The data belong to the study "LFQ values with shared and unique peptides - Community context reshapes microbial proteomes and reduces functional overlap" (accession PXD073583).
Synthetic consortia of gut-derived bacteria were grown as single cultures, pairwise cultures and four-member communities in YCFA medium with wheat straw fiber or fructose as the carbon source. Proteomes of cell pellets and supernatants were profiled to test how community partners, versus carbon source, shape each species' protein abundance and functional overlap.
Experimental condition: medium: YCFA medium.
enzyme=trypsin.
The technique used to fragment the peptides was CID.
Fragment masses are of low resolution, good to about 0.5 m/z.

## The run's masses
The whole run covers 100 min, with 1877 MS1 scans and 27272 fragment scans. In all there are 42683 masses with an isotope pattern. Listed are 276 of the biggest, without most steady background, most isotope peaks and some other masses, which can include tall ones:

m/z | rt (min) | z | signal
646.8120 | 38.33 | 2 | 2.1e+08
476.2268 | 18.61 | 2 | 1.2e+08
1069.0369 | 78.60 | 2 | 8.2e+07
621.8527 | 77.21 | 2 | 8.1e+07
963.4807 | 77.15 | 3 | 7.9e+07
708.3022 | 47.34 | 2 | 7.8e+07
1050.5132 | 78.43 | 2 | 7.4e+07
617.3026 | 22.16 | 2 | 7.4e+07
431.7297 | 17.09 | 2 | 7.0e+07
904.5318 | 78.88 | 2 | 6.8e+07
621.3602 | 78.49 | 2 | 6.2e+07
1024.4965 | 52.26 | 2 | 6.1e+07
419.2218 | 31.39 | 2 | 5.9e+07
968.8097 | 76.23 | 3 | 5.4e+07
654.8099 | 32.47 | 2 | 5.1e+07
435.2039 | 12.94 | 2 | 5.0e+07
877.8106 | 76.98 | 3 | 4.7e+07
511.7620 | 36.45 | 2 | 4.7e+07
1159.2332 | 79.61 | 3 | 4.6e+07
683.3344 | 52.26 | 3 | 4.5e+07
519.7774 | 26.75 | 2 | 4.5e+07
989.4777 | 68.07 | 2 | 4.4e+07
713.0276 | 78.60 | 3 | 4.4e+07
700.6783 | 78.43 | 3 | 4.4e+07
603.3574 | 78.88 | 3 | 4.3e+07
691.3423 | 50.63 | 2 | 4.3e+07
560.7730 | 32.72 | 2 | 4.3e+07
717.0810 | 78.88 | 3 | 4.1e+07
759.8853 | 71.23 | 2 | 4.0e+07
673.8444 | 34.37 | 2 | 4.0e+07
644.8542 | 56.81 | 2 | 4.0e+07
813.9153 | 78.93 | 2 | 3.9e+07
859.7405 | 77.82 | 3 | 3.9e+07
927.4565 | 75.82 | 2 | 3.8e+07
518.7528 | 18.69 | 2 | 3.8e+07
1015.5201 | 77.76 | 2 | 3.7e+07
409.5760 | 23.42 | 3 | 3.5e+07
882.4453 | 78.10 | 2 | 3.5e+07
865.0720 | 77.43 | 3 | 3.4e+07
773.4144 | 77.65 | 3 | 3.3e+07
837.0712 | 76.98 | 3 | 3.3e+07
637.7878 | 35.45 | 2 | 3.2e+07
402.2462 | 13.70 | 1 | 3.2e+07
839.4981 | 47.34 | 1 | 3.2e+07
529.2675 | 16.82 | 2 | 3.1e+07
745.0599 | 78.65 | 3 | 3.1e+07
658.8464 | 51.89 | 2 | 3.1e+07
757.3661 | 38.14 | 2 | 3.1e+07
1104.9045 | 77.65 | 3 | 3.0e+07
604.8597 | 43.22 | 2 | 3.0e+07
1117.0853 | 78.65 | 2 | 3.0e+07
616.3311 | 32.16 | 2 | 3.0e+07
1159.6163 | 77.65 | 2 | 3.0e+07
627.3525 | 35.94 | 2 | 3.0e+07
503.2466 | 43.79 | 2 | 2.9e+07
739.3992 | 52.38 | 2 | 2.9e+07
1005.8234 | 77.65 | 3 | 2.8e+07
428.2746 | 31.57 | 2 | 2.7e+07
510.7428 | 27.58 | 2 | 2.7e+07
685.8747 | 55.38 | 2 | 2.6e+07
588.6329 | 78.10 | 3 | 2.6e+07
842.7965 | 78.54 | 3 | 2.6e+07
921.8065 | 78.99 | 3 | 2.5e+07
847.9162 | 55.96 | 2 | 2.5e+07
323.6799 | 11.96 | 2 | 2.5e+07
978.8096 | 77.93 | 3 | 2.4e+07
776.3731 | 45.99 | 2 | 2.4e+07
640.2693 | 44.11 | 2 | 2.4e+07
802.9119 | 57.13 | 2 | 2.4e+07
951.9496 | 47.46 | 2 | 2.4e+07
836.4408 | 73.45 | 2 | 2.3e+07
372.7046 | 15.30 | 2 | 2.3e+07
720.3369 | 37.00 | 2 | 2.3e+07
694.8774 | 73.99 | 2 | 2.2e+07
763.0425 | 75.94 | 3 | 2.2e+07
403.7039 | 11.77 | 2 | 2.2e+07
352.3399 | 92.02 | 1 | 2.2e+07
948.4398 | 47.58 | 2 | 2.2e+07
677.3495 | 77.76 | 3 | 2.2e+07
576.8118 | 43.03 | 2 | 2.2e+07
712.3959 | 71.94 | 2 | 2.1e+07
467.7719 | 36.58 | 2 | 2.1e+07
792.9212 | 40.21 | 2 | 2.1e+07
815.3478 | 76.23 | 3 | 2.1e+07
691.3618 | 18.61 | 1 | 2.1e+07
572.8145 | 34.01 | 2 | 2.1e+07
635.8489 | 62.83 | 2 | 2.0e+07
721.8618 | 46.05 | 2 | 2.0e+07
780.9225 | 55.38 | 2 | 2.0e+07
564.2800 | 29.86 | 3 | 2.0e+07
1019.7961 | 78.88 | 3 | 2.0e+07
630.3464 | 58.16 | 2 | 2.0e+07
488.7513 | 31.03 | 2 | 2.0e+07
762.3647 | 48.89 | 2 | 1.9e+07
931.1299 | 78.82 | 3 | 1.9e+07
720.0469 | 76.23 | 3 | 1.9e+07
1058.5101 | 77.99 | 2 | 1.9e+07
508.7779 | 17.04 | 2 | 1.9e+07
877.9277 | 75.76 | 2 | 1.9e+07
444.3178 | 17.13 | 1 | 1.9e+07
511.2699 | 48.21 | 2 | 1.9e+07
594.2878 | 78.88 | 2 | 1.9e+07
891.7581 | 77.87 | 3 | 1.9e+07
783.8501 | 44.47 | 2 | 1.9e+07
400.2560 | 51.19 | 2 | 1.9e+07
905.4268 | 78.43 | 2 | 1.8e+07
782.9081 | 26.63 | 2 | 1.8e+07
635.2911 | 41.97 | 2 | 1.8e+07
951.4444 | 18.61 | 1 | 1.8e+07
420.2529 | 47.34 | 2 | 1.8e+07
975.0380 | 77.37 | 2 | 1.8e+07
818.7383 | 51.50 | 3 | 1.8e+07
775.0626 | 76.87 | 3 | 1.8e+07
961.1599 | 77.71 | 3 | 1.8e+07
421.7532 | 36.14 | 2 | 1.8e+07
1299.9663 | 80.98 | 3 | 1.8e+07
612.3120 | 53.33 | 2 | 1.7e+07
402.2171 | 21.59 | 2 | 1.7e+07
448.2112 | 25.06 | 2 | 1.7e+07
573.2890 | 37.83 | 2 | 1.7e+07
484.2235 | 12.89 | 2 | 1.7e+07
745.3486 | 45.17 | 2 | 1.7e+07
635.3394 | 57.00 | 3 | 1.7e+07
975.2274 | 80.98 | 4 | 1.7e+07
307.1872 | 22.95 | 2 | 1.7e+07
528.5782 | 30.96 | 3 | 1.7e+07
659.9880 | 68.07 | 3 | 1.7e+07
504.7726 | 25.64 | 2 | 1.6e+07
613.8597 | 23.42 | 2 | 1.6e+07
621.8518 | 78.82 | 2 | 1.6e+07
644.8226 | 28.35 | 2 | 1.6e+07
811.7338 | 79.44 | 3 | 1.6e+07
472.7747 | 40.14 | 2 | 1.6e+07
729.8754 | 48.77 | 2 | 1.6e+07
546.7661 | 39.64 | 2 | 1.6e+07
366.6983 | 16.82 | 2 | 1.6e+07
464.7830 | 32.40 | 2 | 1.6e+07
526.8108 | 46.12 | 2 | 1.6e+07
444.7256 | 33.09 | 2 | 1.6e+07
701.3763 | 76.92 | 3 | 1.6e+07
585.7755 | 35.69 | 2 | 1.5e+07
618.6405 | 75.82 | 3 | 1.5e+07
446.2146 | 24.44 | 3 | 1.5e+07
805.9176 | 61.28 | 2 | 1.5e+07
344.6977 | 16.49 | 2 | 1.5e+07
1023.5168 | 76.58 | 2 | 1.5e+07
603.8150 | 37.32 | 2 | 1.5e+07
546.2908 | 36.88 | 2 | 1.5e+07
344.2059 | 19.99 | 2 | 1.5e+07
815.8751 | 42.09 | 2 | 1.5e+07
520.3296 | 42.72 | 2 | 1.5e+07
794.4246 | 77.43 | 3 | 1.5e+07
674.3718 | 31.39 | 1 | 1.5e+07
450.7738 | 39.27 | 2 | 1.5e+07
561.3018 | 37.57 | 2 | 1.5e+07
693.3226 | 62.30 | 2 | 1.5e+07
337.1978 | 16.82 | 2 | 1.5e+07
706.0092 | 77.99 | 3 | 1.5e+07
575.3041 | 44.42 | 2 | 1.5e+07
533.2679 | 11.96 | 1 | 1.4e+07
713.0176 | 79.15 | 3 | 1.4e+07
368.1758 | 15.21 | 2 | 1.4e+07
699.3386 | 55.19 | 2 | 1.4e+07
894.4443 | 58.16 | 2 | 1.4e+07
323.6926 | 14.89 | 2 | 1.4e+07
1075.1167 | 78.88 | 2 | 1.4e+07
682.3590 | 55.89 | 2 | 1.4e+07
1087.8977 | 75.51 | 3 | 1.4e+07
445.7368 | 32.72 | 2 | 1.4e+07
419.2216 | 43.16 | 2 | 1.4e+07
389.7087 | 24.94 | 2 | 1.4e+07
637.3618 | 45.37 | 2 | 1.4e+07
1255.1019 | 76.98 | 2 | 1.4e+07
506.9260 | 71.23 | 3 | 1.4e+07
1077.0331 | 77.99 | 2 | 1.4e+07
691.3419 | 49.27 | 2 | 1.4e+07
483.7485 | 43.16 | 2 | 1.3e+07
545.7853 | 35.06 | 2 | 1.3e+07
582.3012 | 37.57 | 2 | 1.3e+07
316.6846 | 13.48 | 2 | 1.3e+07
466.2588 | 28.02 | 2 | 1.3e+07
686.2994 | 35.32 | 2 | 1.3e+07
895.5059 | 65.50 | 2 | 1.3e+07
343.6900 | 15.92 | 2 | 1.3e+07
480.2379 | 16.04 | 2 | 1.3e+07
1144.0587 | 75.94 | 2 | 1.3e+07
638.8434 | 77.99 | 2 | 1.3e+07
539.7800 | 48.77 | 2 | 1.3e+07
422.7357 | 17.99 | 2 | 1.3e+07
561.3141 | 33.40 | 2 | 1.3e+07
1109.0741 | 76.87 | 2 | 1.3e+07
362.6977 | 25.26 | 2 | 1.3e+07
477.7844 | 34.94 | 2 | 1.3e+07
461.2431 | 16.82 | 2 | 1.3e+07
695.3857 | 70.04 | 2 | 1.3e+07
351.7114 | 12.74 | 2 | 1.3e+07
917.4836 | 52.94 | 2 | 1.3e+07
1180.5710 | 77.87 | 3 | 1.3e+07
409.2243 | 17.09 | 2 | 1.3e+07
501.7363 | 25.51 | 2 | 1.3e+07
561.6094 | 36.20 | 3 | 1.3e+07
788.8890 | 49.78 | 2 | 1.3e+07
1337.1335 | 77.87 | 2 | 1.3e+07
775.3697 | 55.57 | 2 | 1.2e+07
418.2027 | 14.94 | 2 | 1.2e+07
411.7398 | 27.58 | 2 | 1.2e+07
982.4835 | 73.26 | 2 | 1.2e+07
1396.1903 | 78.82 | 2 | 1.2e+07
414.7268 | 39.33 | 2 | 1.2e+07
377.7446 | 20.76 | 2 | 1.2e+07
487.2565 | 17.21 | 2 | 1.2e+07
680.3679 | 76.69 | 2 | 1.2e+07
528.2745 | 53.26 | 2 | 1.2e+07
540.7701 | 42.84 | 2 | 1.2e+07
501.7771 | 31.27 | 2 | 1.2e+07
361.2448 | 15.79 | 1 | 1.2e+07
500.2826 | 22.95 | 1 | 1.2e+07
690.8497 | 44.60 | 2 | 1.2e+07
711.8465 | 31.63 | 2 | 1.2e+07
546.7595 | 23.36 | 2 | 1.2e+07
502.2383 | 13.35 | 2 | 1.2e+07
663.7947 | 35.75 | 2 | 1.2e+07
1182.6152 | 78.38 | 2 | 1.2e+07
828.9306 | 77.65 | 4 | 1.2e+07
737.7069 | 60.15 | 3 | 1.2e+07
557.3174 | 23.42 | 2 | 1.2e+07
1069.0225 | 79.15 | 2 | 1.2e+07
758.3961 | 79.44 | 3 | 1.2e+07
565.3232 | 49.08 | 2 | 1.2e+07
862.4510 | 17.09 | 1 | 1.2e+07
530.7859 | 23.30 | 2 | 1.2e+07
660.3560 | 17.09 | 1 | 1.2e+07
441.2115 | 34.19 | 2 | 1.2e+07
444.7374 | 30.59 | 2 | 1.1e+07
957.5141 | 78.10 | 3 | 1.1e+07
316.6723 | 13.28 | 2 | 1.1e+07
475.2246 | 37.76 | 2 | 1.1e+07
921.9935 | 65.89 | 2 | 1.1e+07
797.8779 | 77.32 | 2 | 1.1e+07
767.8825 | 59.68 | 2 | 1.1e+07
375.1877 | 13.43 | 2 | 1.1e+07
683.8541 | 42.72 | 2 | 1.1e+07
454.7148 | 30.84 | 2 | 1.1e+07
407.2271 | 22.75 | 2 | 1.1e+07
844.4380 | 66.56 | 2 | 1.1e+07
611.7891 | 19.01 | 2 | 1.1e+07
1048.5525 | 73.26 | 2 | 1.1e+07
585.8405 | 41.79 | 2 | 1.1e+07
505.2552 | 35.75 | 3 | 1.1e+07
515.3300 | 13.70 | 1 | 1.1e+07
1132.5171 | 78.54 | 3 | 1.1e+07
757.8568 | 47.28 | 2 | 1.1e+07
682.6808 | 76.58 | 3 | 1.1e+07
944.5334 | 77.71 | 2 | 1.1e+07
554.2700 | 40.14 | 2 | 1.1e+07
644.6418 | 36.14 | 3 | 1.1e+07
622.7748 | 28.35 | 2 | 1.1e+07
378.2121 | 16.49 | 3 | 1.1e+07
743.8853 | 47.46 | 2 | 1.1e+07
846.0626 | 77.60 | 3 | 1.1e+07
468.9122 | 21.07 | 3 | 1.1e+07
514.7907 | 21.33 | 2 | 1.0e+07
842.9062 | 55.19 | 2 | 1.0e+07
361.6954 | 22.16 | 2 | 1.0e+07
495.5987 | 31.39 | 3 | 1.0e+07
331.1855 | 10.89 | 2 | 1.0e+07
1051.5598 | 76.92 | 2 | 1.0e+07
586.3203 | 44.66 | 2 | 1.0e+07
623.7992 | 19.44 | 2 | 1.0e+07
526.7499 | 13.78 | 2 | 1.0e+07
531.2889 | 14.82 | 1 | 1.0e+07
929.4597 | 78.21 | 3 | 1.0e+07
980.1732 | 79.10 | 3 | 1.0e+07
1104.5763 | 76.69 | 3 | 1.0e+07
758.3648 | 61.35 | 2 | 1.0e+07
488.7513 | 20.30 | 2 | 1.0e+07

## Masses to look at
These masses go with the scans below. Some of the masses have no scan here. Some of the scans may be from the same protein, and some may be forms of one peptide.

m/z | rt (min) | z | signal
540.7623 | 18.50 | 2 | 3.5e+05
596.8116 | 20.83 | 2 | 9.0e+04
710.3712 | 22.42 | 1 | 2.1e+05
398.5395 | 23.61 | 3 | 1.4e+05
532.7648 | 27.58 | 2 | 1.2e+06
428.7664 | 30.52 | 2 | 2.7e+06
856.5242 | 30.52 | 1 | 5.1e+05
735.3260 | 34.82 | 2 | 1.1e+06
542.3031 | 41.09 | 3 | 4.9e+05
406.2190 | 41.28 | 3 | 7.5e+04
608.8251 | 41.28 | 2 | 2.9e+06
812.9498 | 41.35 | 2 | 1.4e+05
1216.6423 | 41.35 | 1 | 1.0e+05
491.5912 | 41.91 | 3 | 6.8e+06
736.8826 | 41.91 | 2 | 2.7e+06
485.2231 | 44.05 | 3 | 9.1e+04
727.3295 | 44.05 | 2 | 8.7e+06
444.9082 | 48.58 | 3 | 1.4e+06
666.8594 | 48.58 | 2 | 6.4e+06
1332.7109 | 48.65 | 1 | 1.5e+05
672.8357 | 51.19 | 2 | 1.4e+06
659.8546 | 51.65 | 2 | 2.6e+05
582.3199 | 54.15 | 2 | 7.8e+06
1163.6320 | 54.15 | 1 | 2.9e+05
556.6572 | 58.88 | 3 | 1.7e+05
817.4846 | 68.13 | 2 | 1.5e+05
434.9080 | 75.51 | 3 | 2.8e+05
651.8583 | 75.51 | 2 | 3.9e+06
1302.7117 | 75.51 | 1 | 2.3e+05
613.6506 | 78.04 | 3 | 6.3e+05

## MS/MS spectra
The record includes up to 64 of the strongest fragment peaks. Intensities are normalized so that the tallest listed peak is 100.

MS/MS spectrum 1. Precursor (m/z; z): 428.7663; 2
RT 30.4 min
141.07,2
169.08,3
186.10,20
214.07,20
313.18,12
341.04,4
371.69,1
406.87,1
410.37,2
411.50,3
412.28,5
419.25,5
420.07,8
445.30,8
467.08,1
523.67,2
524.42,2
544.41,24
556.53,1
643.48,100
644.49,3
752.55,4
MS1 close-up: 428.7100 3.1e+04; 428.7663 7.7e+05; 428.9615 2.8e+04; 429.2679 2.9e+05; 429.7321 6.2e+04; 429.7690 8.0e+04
Assignment: NVVVGLGAK - near certain
From: Formate--tetrahydrofolate ligase (fhs, A0A1M5PPP1, Butyrivibrio fibrisolvens)
Fragment assignments:
ion	m/z
y5	445.30
y6	544.41
y7	643.48
b2	214.07
b3	313.18
b4	412.28
a2	186.10
y7+i	644.49

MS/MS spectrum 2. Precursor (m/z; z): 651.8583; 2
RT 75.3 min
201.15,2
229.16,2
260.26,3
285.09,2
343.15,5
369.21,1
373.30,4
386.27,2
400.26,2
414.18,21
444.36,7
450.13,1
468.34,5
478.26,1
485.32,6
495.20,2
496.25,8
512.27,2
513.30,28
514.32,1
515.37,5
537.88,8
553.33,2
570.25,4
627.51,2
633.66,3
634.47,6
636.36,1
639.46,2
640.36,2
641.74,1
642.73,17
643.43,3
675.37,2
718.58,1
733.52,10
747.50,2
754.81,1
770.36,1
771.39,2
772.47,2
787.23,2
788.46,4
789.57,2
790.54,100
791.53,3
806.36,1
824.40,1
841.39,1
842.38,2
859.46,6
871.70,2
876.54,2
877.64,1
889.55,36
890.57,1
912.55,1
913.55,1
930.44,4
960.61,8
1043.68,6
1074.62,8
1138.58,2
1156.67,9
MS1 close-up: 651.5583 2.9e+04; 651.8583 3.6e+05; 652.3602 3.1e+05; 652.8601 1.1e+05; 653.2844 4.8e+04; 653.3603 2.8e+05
Assignment: DLNAVGSMAALLK - near certain
From: Formate--tetrahydrofolate ligase (fhs, A0A1M5PPP1, Butyrivibrio fibrisolvens)
Fragment assignments:
ion	m/z
y2	260.26
y3	373.30
y4	444.36
y5	515.37
y7	733.52
y8	790.54
y9	889.55
y10	960.61
y11	1074.62
y11(2+)	537.88
b3	343.15
b4	414.18
b5	513.30
b6	570.25
b8	788.46
b9	859.46
b10	930.44
b11	1043.68
b12	1156.67
b5-H2O	495.20
b5-NH3	496.25
b7-H2O	639.46
b8-NH3	771.39
a5	485.32
p-H2O(2+)	642.73
b5+i	514.32
b8+i	789.57
y8+i	791.53
y9+i	890.57

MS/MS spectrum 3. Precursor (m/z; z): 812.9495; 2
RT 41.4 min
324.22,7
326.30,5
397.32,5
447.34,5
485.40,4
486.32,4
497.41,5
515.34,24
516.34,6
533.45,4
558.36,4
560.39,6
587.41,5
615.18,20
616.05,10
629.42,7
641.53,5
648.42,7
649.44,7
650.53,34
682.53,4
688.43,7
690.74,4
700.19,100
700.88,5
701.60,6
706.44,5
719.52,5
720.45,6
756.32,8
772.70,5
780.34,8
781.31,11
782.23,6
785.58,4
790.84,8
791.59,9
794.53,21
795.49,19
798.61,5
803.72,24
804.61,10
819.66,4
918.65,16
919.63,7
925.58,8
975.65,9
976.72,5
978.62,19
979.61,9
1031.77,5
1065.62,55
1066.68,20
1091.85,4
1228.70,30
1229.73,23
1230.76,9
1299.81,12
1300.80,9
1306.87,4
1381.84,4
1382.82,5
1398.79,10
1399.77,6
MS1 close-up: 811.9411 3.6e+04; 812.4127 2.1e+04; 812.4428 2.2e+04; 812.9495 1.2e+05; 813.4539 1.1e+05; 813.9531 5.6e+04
Assignment: IIVAYSYDGKPVTAK - near certain
From: Formate--tetrahydrofolate ligase (fhs, A0A1M5PPP1, Butyrivibrio fibrisolvens)
Fragment assignments:
ion	m/z
y5	515.34
y9	978.62
y10	1065.62
y10(2+)	533.45
y11	1228.70
y11(2+)	615.18
y12	1299.81
y12(2+)	650.53
y13	1398.79
y13(2+)	700.19
b3	326.30
b4	397.32
b5	560.39
b8	925.58
b12	1306.87
y5-H2O	497.41
y7-H2O	682.53
y13-NH3	1381.84
b6-H2O	629.42
y5+i	516.34
y9+i	979.61
y10+i	1066.68
y11+i	1229.73
y12+i	1300.80
y13+i	1399.77

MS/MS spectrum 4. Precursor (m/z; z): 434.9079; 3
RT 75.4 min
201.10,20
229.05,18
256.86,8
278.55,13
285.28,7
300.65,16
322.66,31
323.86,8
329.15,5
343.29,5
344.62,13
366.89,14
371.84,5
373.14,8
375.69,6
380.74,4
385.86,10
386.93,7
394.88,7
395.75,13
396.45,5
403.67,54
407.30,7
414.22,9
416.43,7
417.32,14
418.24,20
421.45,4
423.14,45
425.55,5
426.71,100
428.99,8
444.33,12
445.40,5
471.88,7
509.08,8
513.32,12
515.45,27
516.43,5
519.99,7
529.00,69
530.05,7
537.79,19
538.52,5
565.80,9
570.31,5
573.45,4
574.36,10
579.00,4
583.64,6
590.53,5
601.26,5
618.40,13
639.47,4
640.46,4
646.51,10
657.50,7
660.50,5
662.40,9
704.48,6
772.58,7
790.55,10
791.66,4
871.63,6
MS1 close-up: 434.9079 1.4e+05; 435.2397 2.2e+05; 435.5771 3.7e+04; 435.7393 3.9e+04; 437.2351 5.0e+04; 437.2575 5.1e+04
The same neutral mass as scan 2, in a different charge state and at about the same time. Recurring here: scan 2's b3, b4, b5, b6, y4, y5, y8 and y11(2+).
Assignment: DLNAVGSMAALLK - near certain
From: Formate--tetrahydrofolate ligase (fhs, A0A1M5PPP1, Butyrivibrio fibrisolvens)
Fragment assignments:
ion	m/z
y4	444.33
y5	515.45
y6	646.51
y8	790.55
y8(2+)	395.75
y11(2+)	537.79
b2	229.05
b3	343.29
b4	414.22
b5	513.32
b6	570.31
b7	657.50
b8(2+)	394.88
b12(2+)	579.00
y11-H2O(2+)	529.00
b8-H2O(2+)	385.86
a2	201.10
p-H2O(3+)	428.99
y5+i	516.43
y8+i	791.66

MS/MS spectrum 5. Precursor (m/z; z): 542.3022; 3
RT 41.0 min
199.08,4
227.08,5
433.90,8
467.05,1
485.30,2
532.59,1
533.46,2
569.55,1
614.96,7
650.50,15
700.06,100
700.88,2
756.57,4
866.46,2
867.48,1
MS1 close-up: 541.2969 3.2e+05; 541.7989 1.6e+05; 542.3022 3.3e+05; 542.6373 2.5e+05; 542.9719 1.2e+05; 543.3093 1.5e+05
Same neutral mass as scan 3, at another charge and at about the same time. The peaks in common include that scan's y11(2+), y12(2+) and y13(2+).
Assignment: IIVAYSYDGKPVTAK - very likely
From: Formate--tetrahydrofolate ligase (fhs, A0A1M5PPP1, Butyrivibrio fibrisolvens)
Fragment assignments:
ion	m/z
y11(2+)	614.96
y12(2+)	650.50
y12(3+)	433.90
y13(2+)	700.06
y14(2+)	756.57
b2	227.08

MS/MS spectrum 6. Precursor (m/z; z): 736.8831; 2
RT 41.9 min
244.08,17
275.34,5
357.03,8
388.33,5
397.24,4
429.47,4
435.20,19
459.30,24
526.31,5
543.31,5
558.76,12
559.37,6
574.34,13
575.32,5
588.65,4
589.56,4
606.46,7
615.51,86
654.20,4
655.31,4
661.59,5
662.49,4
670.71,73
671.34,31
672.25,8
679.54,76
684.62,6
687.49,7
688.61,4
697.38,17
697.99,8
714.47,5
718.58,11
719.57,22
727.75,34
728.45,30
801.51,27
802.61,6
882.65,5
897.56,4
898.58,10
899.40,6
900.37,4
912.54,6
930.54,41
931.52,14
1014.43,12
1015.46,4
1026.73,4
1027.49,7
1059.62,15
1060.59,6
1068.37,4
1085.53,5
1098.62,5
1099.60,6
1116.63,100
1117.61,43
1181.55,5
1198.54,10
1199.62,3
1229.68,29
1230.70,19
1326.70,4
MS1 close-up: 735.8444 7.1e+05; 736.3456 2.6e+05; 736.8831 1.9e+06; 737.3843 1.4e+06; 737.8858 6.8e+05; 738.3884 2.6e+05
Assignment: DQLGEENLDALKK - near certain
From: Formate--tetrahydrofolate ligase (fhs, A0A1M5PPP1, Butyrivibrio fibrisolvens)
Fragment assignments:
ion	m/z
y2	275.34
y3	388.33
y4	459.30
y5	574.34
y6	687.49
y7	801.51
y8	930.54
y9	1059.62
y10	1116.63
y10(2+)	558.76
y11	1229.68
y11(2+)	615.51
y12(2+)	679.54
b2	244.08
b3	357.03
b5	543.31
b6	672.25
b8	899.40
b9	1014.43
b10	1085.53
b11	1198.54
b12	1326.70
y8-H2O	912.54
y10-H2O	1098.62
y10-NH3	1099.60
b4-NH3	397.24
b5-NH3	526.31
b6-H2O	654.20
b6-NH3	655.31
b10-NH3	1068.37
b11-NH3	1181.55
p-H2O(2+)	727.75
y5+i	575.32
y6+i	688.61
y7+i	802.61
b8+i	900.37
y8+i	931.52
b9+i	1015.46
y9+i	1060.59
y10+i	1117.61
b11+i	1199.62
y11+i	1230.70

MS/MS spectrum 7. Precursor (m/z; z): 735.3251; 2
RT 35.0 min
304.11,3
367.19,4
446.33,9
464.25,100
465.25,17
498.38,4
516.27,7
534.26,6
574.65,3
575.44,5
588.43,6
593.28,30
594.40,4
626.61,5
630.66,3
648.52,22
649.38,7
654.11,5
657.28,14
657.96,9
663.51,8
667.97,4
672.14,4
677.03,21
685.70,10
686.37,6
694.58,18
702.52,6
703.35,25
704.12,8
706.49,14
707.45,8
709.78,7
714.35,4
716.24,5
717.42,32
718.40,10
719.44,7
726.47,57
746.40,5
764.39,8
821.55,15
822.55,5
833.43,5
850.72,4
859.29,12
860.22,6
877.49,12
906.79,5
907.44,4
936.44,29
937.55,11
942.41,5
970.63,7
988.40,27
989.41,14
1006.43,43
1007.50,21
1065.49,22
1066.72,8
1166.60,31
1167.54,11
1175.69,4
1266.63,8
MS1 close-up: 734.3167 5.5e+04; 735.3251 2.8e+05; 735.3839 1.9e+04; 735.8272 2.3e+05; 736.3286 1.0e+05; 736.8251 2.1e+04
Assignment: VGM(ox)TEDDIEPYGK - near certain
From: Formate--tetrahydrofolate ligase (fhs, A0A1M5PPP1, Butyrivibrio fibrisolvens)
Fragment assignments:
ion	m/z
y3	367.19
y4	464.25
y5	593.28
y6	706.49
y7	821.55
y8	936.44
y9	1065.49
y10	1166.60
y11(2+)	657.28
b3	304.11
b5	534.26
b7	764.39
b8	877.49
b9	1006.43
b11	1266.63
y4-H2O	446.33
y11-H2O(2+)	648.52
y12-H2O(2+)	677.03
b5-H2O	516.27
b7-H2O	746.40
b8-H2O	859.29
b9-H2O	988.40
p-H2O(2+)	726.47
y4+i	465.25
y5+i	594.40
y6+i	707.45
y7+i	822.55
b8-H2O+i	860.22
y8+i	937.55
b9-H2O+i	989.41
b9+i	1007.50
y10+i	1167.54

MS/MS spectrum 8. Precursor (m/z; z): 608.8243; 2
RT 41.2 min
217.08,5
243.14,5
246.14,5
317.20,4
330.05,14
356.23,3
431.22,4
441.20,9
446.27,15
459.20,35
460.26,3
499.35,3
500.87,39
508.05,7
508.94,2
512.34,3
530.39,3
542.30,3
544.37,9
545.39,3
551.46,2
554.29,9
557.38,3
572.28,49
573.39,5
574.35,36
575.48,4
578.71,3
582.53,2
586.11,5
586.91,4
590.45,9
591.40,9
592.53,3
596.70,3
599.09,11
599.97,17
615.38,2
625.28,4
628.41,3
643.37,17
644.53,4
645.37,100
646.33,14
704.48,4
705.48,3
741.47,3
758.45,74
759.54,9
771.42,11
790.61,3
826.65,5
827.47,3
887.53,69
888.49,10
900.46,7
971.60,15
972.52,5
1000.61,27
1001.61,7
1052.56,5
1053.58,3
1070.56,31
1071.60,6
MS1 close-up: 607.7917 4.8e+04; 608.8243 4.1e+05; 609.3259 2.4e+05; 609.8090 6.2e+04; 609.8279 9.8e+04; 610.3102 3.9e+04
Assignment: TDIEIAQEAVK - near certain
From: Formate--tetrahydrofolate ligase (fhs, A0A1M5PPP1, Butyrivibrio fibrisolvens)
Fragment assignments:
ion	m/z
y2	246.14
y3	317.20
y4	446.27
y5	574.35
y6	645.37
y7	758.45
y8	887.53
y9	1000.61
y9(2+)	500.87
b2	217.08
b3	330.05
b4	459.20
b5	572.28
b6	643.37
b7	771.42
b8	900.46
b9	971.60
b10	1070.56
y5-NH3	557.38
y6-NH3	628.41
y7-NH3	741.47
b4-H2O	441.20
b5-H2O	554.29
b6-H2O	625.28
b10-H2O	1052.56
a4	431.22
a6	615.38
p-H2O(2+)	599.97
b4+i	460.26
b5+i	573.39
y5+i	575.48
b6+i	644.53
y6+i	646.33
y7+i	759.54
y8+i	888.49
b9+i	972.52
y9+i	1001.61
b10+i	1071.60

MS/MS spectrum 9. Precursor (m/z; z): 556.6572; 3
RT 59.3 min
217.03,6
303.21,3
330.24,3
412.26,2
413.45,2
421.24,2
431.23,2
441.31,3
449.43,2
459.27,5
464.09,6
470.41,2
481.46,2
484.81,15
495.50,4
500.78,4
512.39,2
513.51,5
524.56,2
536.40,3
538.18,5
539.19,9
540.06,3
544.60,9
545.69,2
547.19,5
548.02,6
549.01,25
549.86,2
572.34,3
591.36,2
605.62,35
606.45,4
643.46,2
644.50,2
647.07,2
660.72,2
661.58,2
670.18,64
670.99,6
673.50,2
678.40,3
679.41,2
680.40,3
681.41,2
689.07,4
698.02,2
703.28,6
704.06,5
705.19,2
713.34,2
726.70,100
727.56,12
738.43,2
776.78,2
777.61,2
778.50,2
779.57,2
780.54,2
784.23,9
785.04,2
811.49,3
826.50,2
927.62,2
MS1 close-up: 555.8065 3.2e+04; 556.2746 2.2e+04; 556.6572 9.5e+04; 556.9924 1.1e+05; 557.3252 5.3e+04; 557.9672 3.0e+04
Compared with scan 8, the neutral mass is about 451.32 Da heavier. Recurring here: that scan's b2, b3, b4 and b5. Shifted by that mass, divided by the ion's charge: scan 8's y9(2+) to 726.70 (y13(2+) here).
Assignment: TDIEIAQEAVKLPIK - very likely
From: Formate--tetrahydrofolate ligase (fhs, A0A1M5PPP1, Butyrivibrio fibrisolvens)
Fragment assignments:
ion	m/z
y9(2+)	513.51
y10(2+)	549.01
y11(2+)	605.62
y12(2+)	670.18
y13(2+)	726.70
y13(3+)	484.81
y14(2+)	784.23
b2	217.03
b3	330.24
b4	459.27
b5	572.34

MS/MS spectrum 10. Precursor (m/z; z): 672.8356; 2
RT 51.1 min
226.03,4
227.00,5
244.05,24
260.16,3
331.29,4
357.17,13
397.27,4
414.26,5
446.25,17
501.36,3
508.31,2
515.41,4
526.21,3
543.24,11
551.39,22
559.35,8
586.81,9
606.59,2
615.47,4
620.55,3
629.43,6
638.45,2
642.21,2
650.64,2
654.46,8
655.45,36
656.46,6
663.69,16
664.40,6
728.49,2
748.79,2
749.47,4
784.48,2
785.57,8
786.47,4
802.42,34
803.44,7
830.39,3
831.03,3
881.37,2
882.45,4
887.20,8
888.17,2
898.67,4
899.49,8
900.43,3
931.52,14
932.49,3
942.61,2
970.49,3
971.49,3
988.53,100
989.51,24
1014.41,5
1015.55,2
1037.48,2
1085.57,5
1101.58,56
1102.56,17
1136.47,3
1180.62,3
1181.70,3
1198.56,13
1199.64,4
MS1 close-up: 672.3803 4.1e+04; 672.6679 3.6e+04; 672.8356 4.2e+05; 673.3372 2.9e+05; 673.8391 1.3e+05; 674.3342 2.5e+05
Against scan 6, this peptide measures about 128.10 Da lighter. The peaks in common include that scan's b2, b3, b5, b8, b9, b10 and b11. Shifted by that mass: scan 6's y3 to 260.16 (y2 here), y4 to 331.29 (y3 here), y5 to 446.25 (y4 here), y6 to 559.35 (y5 here), y8 to 802.42 (y7 here).
Assignment: DQLGEENLDALK - near certain
From: Formate--tetrahydrofolate ligase (fhs, A0A1M5PPP1, Butyrivibrio fibrisolvens)
Fragment assignments:
ion	m/z
y2	260.16
y3	331.29
y4	446.25
y5	559.35
y7	802.42
y8	931.52
y9	988.53
y10	1101.58
y10(2+)	551.39
y11(2+)	615.47
b2	244.05
b3	357.17
b4	414.26
b5	543.24
b8	899.49
b9	1014.41
b10	1085.57
b11	1198.56
y7-H2O	784.48
y9-H2O	970.49
b2-H2O	226.03
b2-NH3	227.00
b4-NH3	397.27
b5-NH3	526.21
b8-H2O	881.37
b8-NH3	882.45
b11-H2O	1180.62
p-H2O(2+)	663.69
y7+i	803.44
b8+i	900.43
y8+i	932.49
y9+i	989.51
b9+i	1015.55
y10+i	1102.56
b11+i	1199.64

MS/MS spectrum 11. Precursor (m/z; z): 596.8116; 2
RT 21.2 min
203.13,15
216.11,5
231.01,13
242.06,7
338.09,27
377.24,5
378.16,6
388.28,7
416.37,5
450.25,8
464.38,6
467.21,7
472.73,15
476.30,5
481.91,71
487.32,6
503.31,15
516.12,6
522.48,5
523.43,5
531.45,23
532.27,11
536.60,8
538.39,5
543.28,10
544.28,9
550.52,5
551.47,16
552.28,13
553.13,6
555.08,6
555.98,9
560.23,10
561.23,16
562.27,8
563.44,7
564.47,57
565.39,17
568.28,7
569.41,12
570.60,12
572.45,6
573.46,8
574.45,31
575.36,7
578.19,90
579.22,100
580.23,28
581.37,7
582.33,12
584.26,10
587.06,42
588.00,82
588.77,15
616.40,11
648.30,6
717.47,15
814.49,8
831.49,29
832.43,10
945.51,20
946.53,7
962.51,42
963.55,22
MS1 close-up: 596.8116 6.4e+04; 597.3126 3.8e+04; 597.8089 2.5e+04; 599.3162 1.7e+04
Assignment: MVMNTLNNKK - near certain
From: Formate--tetrahydrofolate ligase (fhs, A0A1M5PPP1, Butyrivibrio fibrisolvens)
Fragment assignments:
ion	m/z
y4	503.31
y5	616.40
y6	717.47
y7	831.49
y7(2+)	416.37
y8	962.51
y8(2+)	481.91
y9(2+)	531.45
b2	231.01
b4	476.30
y7-NH3	814.49
y8-NH3	945.51
b5-NH3	560.23
a2	203.13
p-H2O(2+)	588.00
y7+i	832.43
y8-NH3+i	946.53
y8+i	963.55

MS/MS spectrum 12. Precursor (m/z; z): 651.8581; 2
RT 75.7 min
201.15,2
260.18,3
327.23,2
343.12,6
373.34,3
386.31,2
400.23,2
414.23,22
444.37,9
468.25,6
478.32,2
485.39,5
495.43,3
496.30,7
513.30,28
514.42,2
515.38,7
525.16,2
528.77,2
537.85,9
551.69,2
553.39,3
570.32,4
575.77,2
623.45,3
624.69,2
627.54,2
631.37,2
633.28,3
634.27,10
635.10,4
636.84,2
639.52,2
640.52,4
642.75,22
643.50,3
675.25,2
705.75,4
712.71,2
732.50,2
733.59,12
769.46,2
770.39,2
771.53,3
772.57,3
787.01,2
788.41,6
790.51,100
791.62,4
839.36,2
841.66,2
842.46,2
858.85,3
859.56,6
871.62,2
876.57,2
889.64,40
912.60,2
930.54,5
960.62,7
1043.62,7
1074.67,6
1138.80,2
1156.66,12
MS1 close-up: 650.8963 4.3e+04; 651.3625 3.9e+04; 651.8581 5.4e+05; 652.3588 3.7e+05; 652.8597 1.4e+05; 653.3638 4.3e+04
Same neutral mass as scan 4, at another charge and at about the same time. Recurring here: that scan's b3, b4, b5, b6, y4, y5, y8 and y11(2+).
Assignment: DLNAVGSMAALLK - near certain
From: Formate--tetrahydrofolate ligase (fhs, A0A1M5PPP1, Butyrivibrio fibrisolvens)
Fragment assignments:
ion	m/z
y2	260.18
y3	373.34
y4	444.37
y5	515.38
y7	733.59
y8	790.51
y9	889.64
y10	960.62
y11	1074.67
y11(2+)	537.85
b3	343.12
b4	414.23
b5	513.30
b6	570.32
b8	788.41
b9	859.56
b10	930.54
b11	1043.62
b12	1156.66
y8-H2O	772.57
b5-H2O	495.43
b5-NH3	496.30
b6-NH3	553.39
b8-H2O	770.39
b8-NH3	771.53
a2	201.15
a5	485.39
p-H2O(2+)	642.75
b5+i	514.42
y8+i	791.62

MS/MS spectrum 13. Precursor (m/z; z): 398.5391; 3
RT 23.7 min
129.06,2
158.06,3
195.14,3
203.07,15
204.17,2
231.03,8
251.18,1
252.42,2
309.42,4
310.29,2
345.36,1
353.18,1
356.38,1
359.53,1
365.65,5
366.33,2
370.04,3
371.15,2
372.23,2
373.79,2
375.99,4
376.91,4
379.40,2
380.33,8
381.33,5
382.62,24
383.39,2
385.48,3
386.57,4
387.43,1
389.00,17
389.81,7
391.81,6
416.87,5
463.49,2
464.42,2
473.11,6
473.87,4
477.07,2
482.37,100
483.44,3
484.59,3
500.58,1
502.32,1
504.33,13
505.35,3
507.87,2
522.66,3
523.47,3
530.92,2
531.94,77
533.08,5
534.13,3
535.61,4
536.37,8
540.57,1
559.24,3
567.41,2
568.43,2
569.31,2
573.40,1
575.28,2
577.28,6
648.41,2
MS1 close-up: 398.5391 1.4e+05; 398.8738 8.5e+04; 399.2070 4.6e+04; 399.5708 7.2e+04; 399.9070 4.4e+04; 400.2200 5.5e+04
Compared with scan 11, the neutral mass is about 0.99 Da heavier. Recurring here: that scan's b2, y7(2+), y8(2+) and y9(2+).
Assignment: MVMNTLN(deam)NKK - very likely
From: Formate--tetrahydrofolate ligase (fhs, A0A1M5PPP1, Butyrivibrio fibrisolvens)
Fragment assignments:
ion	m/z
y3	389.00
y4	504.33
y7(2+)	416.87
y8(2+)	482.37
y9(2+)	531.94
b2	231.03
b5	577.28
a2	203.07
y4+i	505.35

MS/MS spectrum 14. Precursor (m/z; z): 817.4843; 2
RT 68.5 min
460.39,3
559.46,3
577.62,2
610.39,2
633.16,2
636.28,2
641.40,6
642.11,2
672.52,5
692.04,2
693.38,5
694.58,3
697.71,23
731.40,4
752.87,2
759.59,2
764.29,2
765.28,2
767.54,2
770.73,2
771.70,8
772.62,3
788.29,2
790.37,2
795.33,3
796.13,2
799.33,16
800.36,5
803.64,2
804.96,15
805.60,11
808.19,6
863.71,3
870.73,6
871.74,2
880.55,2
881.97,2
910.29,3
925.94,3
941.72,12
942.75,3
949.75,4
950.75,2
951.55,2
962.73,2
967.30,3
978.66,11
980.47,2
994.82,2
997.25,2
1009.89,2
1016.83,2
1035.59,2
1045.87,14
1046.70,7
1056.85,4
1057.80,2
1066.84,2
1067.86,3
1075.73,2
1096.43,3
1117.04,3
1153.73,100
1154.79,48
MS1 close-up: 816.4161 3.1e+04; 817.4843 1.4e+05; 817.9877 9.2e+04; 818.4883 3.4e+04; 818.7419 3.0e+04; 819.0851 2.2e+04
Assignment: (pyro)-QAGLKPDAVVLVATIR - near certain
From: Formate--tetrahydrofolate ligase (fhs, A0A1M5PPP1, Butyrivibrio fibrisolvens)
Fragment assignments:
ion	m/z
y4	460.39
y5	559.46
y6	672.52
y7	771.70
y8	870.73
y9	941.72
y10	1056.85
y11	1153.73
b7	693.38
b9	863.71
b10	962.73
b11	1075.73
y7+i	772.62
y8+i	871.74
y9+i	942.75
y11+i	1154.79

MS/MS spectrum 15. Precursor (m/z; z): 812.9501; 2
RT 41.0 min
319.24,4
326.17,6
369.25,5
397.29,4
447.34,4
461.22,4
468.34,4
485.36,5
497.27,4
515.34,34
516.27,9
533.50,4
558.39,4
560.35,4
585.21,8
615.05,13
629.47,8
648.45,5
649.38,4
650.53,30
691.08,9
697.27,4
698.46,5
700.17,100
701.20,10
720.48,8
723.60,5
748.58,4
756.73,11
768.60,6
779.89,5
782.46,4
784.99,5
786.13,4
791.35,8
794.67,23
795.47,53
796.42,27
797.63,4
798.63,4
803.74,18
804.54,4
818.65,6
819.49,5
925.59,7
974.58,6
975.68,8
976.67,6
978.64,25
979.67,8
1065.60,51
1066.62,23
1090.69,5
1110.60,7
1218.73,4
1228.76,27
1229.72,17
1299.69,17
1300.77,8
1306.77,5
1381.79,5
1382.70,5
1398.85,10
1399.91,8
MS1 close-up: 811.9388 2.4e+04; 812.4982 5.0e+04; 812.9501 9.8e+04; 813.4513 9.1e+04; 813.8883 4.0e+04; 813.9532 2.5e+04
The same neutral mass as scan 5, in a different charge state and at about the same time. Shared peaks include that scan's y11(2+), y12(2+) and y14(2+).
Assignment: IIVAYSYDGKPVTAK - near certain
From: Formate--tetrahydrofolate ligase (fhs, A0A1M5PPP1, Butyrivibrio fibrisolvens)
Fragment assignments:
ion	m/z
y3	319.24
y5	515.34
y9	978.64
y10	1065.60
y10(2+)	533.50
y11	1228.76
y11(2+)	615.05
y12	1299.69
y12(2+)	650.53
y13	1398.85
y14(2+)	756.73
b3	326.17
b4	397.29
b5	560.35
b8	925.59
b10	1110.60
b12	1306.77
y5-H2O	497.27
y13-NH3	1381.79
y13-H2O(2+)	691.08
b6-H2O	629.47
a4	369.25
a7	782.46
y13(2+) or y7	700.17
p-H2O(2+)	803.74
y5+i	516.27
y9+i	979.67
y10+i	1066.62
y11+i	1229.72
y12+i	1300.77
y13+i	1399.91

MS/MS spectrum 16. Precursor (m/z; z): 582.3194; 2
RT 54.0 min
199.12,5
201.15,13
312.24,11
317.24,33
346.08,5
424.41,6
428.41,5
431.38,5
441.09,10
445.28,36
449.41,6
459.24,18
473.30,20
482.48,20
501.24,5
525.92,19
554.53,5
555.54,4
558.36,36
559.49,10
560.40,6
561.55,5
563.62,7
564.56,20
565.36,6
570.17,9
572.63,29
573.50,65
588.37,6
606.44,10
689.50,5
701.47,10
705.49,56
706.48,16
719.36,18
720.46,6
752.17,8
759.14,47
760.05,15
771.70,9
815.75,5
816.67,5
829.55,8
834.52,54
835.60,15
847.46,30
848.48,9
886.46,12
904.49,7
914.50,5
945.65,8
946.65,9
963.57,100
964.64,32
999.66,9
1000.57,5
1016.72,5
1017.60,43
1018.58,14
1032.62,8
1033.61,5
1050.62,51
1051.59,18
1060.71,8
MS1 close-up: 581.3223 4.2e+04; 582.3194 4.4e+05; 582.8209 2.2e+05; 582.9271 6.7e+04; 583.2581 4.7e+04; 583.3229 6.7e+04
Assignment: ISEEFLQGLK - near certain
From: Formate--tetrahydrofolate ligase (fhs, A0A1M5PPP1, Butyrivibrio fibrisolvens)
Fragment assignments:
ion	m/z
y3	317.24
y4	445.28
y5	558.36
y6	705.49
y7	834.52
y8	963.57
y8(2+)	482.48
y9	1050.62
y9(2+)	525.92
b2	201.15
b4	459.24
b5	606.44
b6	719.36
b7	847.46
b8	904.49
b9	1017.60
y8-H2O(2+)	473.30
y9-H2O	1032.62
b3-H2O	312.24
b4-H2O	441.09
b5-H2O	588.37
b6-H2O	701.47
b7-H2O	829.55
b8-H2O	886.46
a4	431.38
p-H2O(2+)	573.50
y5+i	559.49
y6+i	706.48
b6+i	720.46
y7+i	835.60
b7+i	848.48
y8+i	964.64
b9+i	1018.58
y9+i	1051.59

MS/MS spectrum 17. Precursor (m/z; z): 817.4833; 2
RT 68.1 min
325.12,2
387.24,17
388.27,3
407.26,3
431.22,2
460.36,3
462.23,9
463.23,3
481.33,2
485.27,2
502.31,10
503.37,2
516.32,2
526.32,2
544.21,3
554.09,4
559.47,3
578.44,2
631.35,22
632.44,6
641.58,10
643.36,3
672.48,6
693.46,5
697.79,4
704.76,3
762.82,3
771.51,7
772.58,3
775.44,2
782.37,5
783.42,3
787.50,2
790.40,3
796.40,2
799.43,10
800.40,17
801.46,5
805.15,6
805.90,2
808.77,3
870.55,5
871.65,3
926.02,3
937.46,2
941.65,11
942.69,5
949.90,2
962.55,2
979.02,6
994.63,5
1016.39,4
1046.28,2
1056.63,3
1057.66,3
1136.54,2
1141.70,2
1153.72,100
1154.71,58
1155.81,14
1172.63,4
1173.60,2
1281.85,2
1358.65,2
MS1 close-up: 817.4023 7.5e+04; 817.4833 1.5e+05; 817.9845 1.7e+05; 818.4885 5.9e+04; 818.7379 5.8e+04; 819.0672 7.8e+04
The same precursor as scan 14 and at about the same time. Shared peaks include that scan's y4, y5, y6, y7, y8, y9, y10 and y11.
Assignment: (pyro)-QAGLKPDAVVLVATIR - near certain
From: Formate--tetrahydrofolate ligase (fhs, A0A1M5PPP1, Butyrivibrio fibrisolvens)
Fragment assignments:
ion	m/z
y4	460.36
y5	559.47
y6	672.48
y7	771.51
y8	870.55
y9	941.65
y10	1056.63
y11	1153.72
y12	1281.85
y12(2+)	641.58
b5	481.33
b7	693.46
b10	962.55
y9-H2O(2+)	462.23
b11-H2O	1057.66
y7+i	772.58
y8+i	871.65
y9+i	942.69
y11+i	1154.71

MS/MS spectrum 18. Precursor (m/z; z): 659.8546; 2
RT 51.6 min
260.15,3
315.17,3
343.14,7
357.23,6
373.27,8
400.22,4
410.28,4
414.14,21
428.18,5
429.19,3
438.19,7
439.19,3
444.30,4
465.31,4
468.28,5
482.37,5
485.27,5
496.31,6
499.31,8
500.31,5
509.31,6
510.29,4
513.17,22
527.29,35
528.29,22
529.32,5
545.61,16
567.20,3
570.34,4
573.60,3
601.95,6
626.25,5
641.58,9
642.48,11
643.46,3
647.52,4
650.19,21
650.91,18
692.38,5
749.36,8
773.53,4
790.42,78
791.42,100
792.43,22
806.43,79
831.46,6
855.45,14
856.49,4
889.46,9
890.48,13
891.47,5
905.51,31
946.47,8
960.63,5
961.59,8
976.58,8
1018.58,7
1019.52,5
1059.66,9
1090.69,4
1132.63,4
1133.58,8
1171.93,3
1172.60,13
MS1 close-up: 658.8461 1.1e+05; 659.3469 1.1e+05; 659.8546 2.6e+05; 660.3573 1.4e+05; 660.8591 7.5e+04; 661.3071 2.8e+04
Against scan 2, the neutral mass is about 15.99 Da heavier. Recurring here: that scan's b3, b4, b5, b6, y2, y3 and y4. Moved by the same mass: that scan's b10 to 946.47, b11 to 1059.66, b12 to 1172.60, y7 to 749.36, y8 to 806.43.
Assignment: DLNAVGSM(ox)AALLK - near certain
From: Formate--tetrahydrofolate ligase (fhs, A0A1M5PPP1, Butyrivibrio fibrisolvens)
Fragment assignments:
ion	m/z
y2	260.15
y3	373.27
y4	444.30
y7	749.36
y8	806.43
y9	905.51
y10	976.58
y11	1090.69
b3	343.14
b4	414.14
b5	513.17
b6	570.34
b10	946.47
b11	1059.66
b12	1172.60
b5-NH3	496.31
a3	315.17
a5	485.27
p-H2O(2+)	650.91

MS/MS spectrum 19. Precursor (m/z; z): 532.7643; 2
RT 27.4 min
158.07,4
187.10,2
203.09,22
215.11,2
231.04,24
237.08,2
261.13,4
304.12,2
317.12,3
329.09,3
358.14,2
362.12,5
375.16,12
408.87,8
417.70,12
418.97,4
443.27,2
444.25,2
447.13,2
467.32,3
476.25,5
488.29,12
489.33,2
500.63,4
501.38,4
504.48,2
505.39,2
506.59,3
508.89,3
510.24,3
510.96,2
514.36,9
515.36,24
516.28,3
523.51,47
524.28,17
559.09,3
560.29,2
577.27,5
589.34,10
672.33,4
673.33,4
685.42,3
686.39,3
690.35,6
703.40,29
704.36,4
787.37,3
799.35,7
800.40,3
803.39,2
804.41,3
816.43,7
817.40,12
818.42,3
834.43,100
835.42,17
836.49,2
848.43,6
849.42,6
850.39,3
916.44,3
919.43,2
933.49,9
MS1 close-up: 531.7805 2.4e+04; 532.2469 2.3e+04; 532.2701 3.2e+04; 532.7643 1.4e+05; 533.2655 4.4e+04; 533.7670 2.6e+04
Compared with scan 11, this peptide measures about 128.09 Da lighter. Recurring here: that scan's b2 and b4. Shifted by that mass: scan 11's y4 to 375.16 (y3 here), y5 to 488.29 (y4 here), y6 to 589.34 (y5 here), y7 to 703.40 (y6 here), y8 to 834.43 (y7 here).
Assignment: MVMNTLNNK - near certain
From: Formate--tetrahydrofolate ligase (fhs, A0A1M5PPP1, Butyrivibrio fibrisolvens)
Fragment assignments:
ion	m/z
y2	261.13
y3	375.16
y4	488.29
y5	589.34
y6	703.40
y7	834.43
y7(2+)	417.70
y8	933.49
y8(2+)	467.32
b2	231.04
b3	362.12
b4	476.25
b5	577.27
b6	690.35
b7	804.41
y3-NH3	358.14
y6-H2O	685.42
y6-NH3	686.39
y7-H2O	816.43
y7-NH3	817.40
y7-H2O(2+)	408.87
y8-NH3	916.44
b6-H2O	672.33
b6-NH3	673.33
b7-NH3	787.37
a2	203.09
p-H2O(2+)	523.51
y4+i	489.33
y6+i	704.36
y7-NH3+i	818.42
y7+i	835.42

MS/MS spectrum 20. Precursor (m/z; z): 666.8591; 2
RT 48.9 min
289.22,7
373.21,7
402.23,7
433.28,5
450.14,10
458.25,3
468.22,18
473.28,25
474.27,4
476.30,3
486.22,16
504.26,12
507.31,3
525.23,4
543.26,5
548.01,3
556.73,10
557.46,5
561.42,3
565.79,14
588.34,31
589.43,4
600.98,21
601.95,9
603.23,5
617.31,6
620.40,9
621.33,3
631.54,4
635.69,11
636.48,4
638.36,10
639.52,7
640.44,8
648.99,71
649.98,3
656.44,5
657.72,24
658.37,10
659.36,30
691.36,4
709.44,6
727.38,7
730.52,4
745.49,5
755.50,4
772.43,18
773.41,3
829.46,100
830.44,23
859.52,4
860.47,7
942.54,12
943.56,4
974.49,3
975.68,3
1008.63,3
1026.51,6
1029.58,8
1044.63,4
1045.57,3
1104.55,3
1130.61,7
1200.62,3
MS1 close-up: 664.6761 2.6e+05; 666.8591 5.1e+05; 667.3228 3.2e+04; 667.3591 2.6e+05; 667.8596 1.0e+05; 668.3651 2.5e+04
Assignment: TTTSIGLADALNR - near certain
From: Formate--tetrahydrofolate ligase (fhs, A0A1M5PPP1, Butyrivibrio fibrisolvens)
Fragment assignments:
ion	m/z
y2	289.22
y3	402.23
y4	473.28
y5	588.34
y6	659.36
y7	772.43
y8	829.46
y9	942.54
y10	1029.58
y11(2+)	565.79
b5	504.26
b6	561.42
b8	745.49
b9	860.47
b11	1044.63
y7-NH3	755.50
b4-H2O	373.21
b5-H2O	486.22
b6-H2O	543.26
b7-H2O	656.44
b8-H2O	727.38
b11-H2O	1026.51
a5	476.30
p-H2O(2+)	657.72
y4+i	474.27
y5+i	589.43
y7+i	773.41
y8+i	830.44
y9+i	943.56
b11+i	1045.57

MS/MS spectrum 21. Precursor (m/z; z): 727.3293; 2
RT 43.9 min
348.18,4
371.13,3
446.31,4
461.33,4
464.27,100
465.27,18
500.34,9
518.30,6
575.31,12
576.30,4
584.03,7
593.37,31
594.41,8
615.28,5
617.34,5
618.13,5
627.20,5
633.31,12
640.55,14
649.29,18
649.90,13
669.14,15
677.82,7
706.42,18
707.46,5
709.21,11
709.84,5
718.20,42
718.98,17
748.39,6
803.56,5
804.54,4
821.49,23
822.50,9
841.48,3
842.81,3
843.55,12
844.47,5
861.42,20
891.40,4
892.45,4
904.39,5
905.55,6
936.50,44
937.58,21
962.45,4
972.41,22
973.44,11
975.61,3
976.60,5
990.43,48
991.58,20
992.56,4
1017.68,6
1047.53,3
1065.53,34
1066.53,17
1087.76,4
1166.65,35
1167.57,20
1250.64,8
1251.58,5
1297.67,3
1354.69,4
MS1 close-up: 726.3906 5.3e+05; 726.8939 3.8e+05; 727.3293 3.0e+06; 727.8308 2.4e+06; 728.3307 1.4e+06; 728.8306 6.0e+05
Against scan 7, this peptide measures about 15.99 Da lighter. Recurring here: scan 7's y4, y5, y6, y7, y8, y9 and y10. Shifted by that mass: that scan's b5 to 518.30, b7 to 748.39, b8 to 861.42, b9 to 990.43, b11 to 1250.64.
Assignment: VGMTEDDIEPYGK - near certain
From: Formate--tetrahydrofolate ligase (fhs, A0A1M5PPP1, Butyrivibrio fibrisolvens)
Fragment assignments:
ion	m/z
y4	464.27
y5	593.37
y6	706.42
y7	821.49
y8	936.50
y9	1065.53
y10	1166.65
y10(2+)	584.03
y11	1297.67
y11(2+)	649.29
y12	1354.69
y12(2+)	677.82
b5	518.30
b6	633.31
b7	748.39
b8	861.42
b9	990.43
b11	1250.64
y4-H2O	446.31
y5-H2O	575.31
y7-H2O	803.56
y9-H2O	1047.53
y11-H2O(2+)	640.55
b4-H2O	371.13
b5-H2O	500.34
b6-H2O	615.28
b9-H2O	972.41
a9	962.45
p-H2O(2+)	718.20
y4+i	465.27
y5+i	594.41
y6+i	707.46
y7+i	822.50
y8+i	937.58
b9-H2O+i	973.44
b9+i	991.58
y9+i	1066.53
y10+i	1167.57
b11+i	1251.58

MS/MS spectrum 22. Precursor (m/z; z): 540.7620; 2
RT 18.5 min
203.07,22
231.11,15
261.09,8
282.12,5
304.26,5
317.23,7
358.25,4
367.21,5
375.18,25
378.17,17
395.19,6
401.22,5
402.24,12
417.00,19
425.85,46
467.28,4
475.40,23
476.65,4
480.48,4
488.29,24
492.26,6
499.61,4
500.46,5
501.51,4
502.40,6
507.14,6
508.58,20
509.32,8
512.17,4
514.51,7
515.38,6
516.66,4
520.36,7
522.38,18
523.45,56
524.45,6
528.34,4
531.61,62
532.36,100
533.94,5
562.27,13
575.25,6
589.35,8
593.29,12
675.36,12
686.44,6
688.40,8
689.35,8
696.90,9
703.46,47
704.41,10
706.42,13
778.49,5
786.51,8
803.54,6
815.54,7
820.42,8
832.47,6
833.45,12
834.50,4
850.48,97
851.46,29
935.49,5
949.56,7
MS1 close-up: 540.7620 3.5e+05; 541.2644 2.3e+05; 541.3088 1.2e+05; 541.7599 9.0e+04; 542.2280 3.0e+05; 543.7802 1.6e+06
Against scan 19, this peptide measures about 16.00 Da heavier. Shared peaks include scan 19's b2, y2, y3, y4, y5 and y6. Shifted by that mass: scan 19's b3 to 378.17, b4 to 492.26, b5 to 593.29, b6 to 706.42, b7 to 820.42.
Assignment: MVM(ox)NTLNNK - near certain
From: Formate--tetrahydrofolate ligase (fhs, A0A1M5PPP1, Butyrivibrio fibrisolvens)
Fragment assignments:
ion	m/z
y2	261.09
y3	375.18
y4	488.29
y5	589.35
y6	703.46
y7	850.48
y7(2+)	425.85
y8	949.56
y8(2+)	475.40
b2	231.11
b3	378.17
b4	492.26
b5	593.29
b6	706.42
b7	820.42
y3-NH3	358.25
y6-NH3	686.44
y7-H2O	832.47
y7-NH3	833.45
b5-H2O	575.25
b6-H2O	688.40
a2	203.07
p-H2O(2+)	531.61
y6+i	704.41
y7-NH3+i	834.50
y7+i	851.46

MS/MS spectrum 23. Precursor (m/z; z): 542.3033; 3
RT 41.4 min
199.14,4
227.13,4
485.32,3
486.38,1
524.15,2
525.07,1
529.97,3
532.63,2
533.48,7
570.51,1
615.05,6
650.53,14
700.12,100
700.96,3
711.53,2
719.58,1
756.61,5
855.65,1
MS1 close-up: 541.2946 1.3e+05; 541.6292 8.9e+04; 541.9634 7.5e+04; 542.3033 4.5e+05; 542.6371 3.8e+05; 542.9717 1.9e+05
Same neutral mass as scan 15, in a different charge state and at about the same time. The peaks in common include scan 15's y10(2+), y11(2+), y12(2+) and y14(2+).
Assignment: IIVAYSYDGKPVTAK - very likely
From: Formate--tetrahydrofolate ligase (fhs, A0A1M5PPP1, Butyrivibrio fibrisolvens)
Fragment assignments:
ion	m/z
y10(2+)	533.48
y11(2+)	615.05
y12(2+)	650.53
y13(2+)	700.12
y14(2+)	756.61
b2	227.13
a2	199.14

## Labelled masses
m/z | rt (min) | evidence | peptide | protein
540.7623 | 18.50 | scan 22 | MVM(ox)NTLNNK | fhs
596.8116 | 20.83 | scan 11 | MVMNTLNNKK | fhs
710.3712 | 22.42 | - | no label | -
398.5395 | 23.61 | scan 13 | MVMNTLN(deam)NKK | fhs
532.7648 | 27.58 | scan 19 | MVMNTLNNK | fhs
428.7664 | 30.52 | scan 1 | NVVVGLGAK | fhs
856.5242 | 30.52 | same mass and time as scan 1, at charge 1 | NVVVGLGAK | fhs
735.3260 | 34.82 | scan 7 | VGM(ox)TEDDIEPYGK | fhs
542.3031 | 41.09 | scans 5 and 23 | IIVAYSYDGKPVTAK | fhs
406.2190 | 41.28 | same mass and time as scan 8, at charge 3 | TDIEIAQEAVK | fhs
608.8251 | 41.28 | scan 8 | TDIEIAQEAVK | fhs
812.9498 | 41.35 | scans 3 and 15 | IIVAYSYDGKPVTAK | fhs
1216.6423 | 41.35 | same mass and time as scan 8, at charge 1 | TDIEIAQEAVK | fhs
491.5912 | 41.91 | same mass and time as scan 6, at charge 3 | DQLGEENLDALKK | fhs
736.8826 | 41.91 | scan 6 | DQLGEENLDALKK | fhs
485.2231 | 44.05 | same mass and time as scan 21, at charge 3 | VGMTEDDIEPYGK | fhs
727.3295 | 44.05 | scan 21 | VGMTEDDIEPYGK | fhs
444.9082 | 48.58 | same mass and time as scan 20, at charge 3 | TTTSIGLADALNR | fhs
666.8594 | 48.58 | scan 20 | TTTSIGLADALNR | fhs
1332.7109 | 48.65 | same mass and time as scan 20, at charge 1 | TTTSIGLADALNR | fhs
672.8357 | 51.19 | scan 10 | DQLGEENLDALK | fhs
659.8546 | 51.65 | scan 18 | DLNAVGSM(ox)AALLK | fhs
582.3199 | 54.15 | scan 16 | ISEEFLQGLK | fhs
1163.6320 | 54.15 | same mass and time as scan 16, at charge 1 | ISEEFLQGLK | fhs
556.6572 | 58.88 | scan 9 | TDIEIAQEAVKLPIK | fhs
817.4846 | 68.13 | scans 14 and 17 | (pyro)-QAGLKPDAVVLVATIR | fhs
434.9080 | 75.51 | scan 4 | DLNAVGSMAALLK | fhs
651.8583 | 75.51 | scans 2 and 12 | DLNAVGSMAALLK | fhs
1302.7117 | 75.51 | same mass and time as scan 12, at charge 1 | DLNAVGSMAALLK | fhs
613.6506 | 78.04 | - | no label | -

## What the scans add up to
- Scans 1, 2, 3, 4, 5, 6, 7, 8, 9, 10, 11, 12, 13, 14, 15, 16, 17, 18, 19, 20, 21, 22 and 23: 13 peptides of Formate--tetrahydrofolate ligase (fhs, A0A1M5PPP1, Butyrivibrio fibrisolvens). These scans cover residues 3-17, 23-35, 40-49, 72-84, 176-184, 222-249, 317-332, 343-355 and 422-431 of its 556 residues.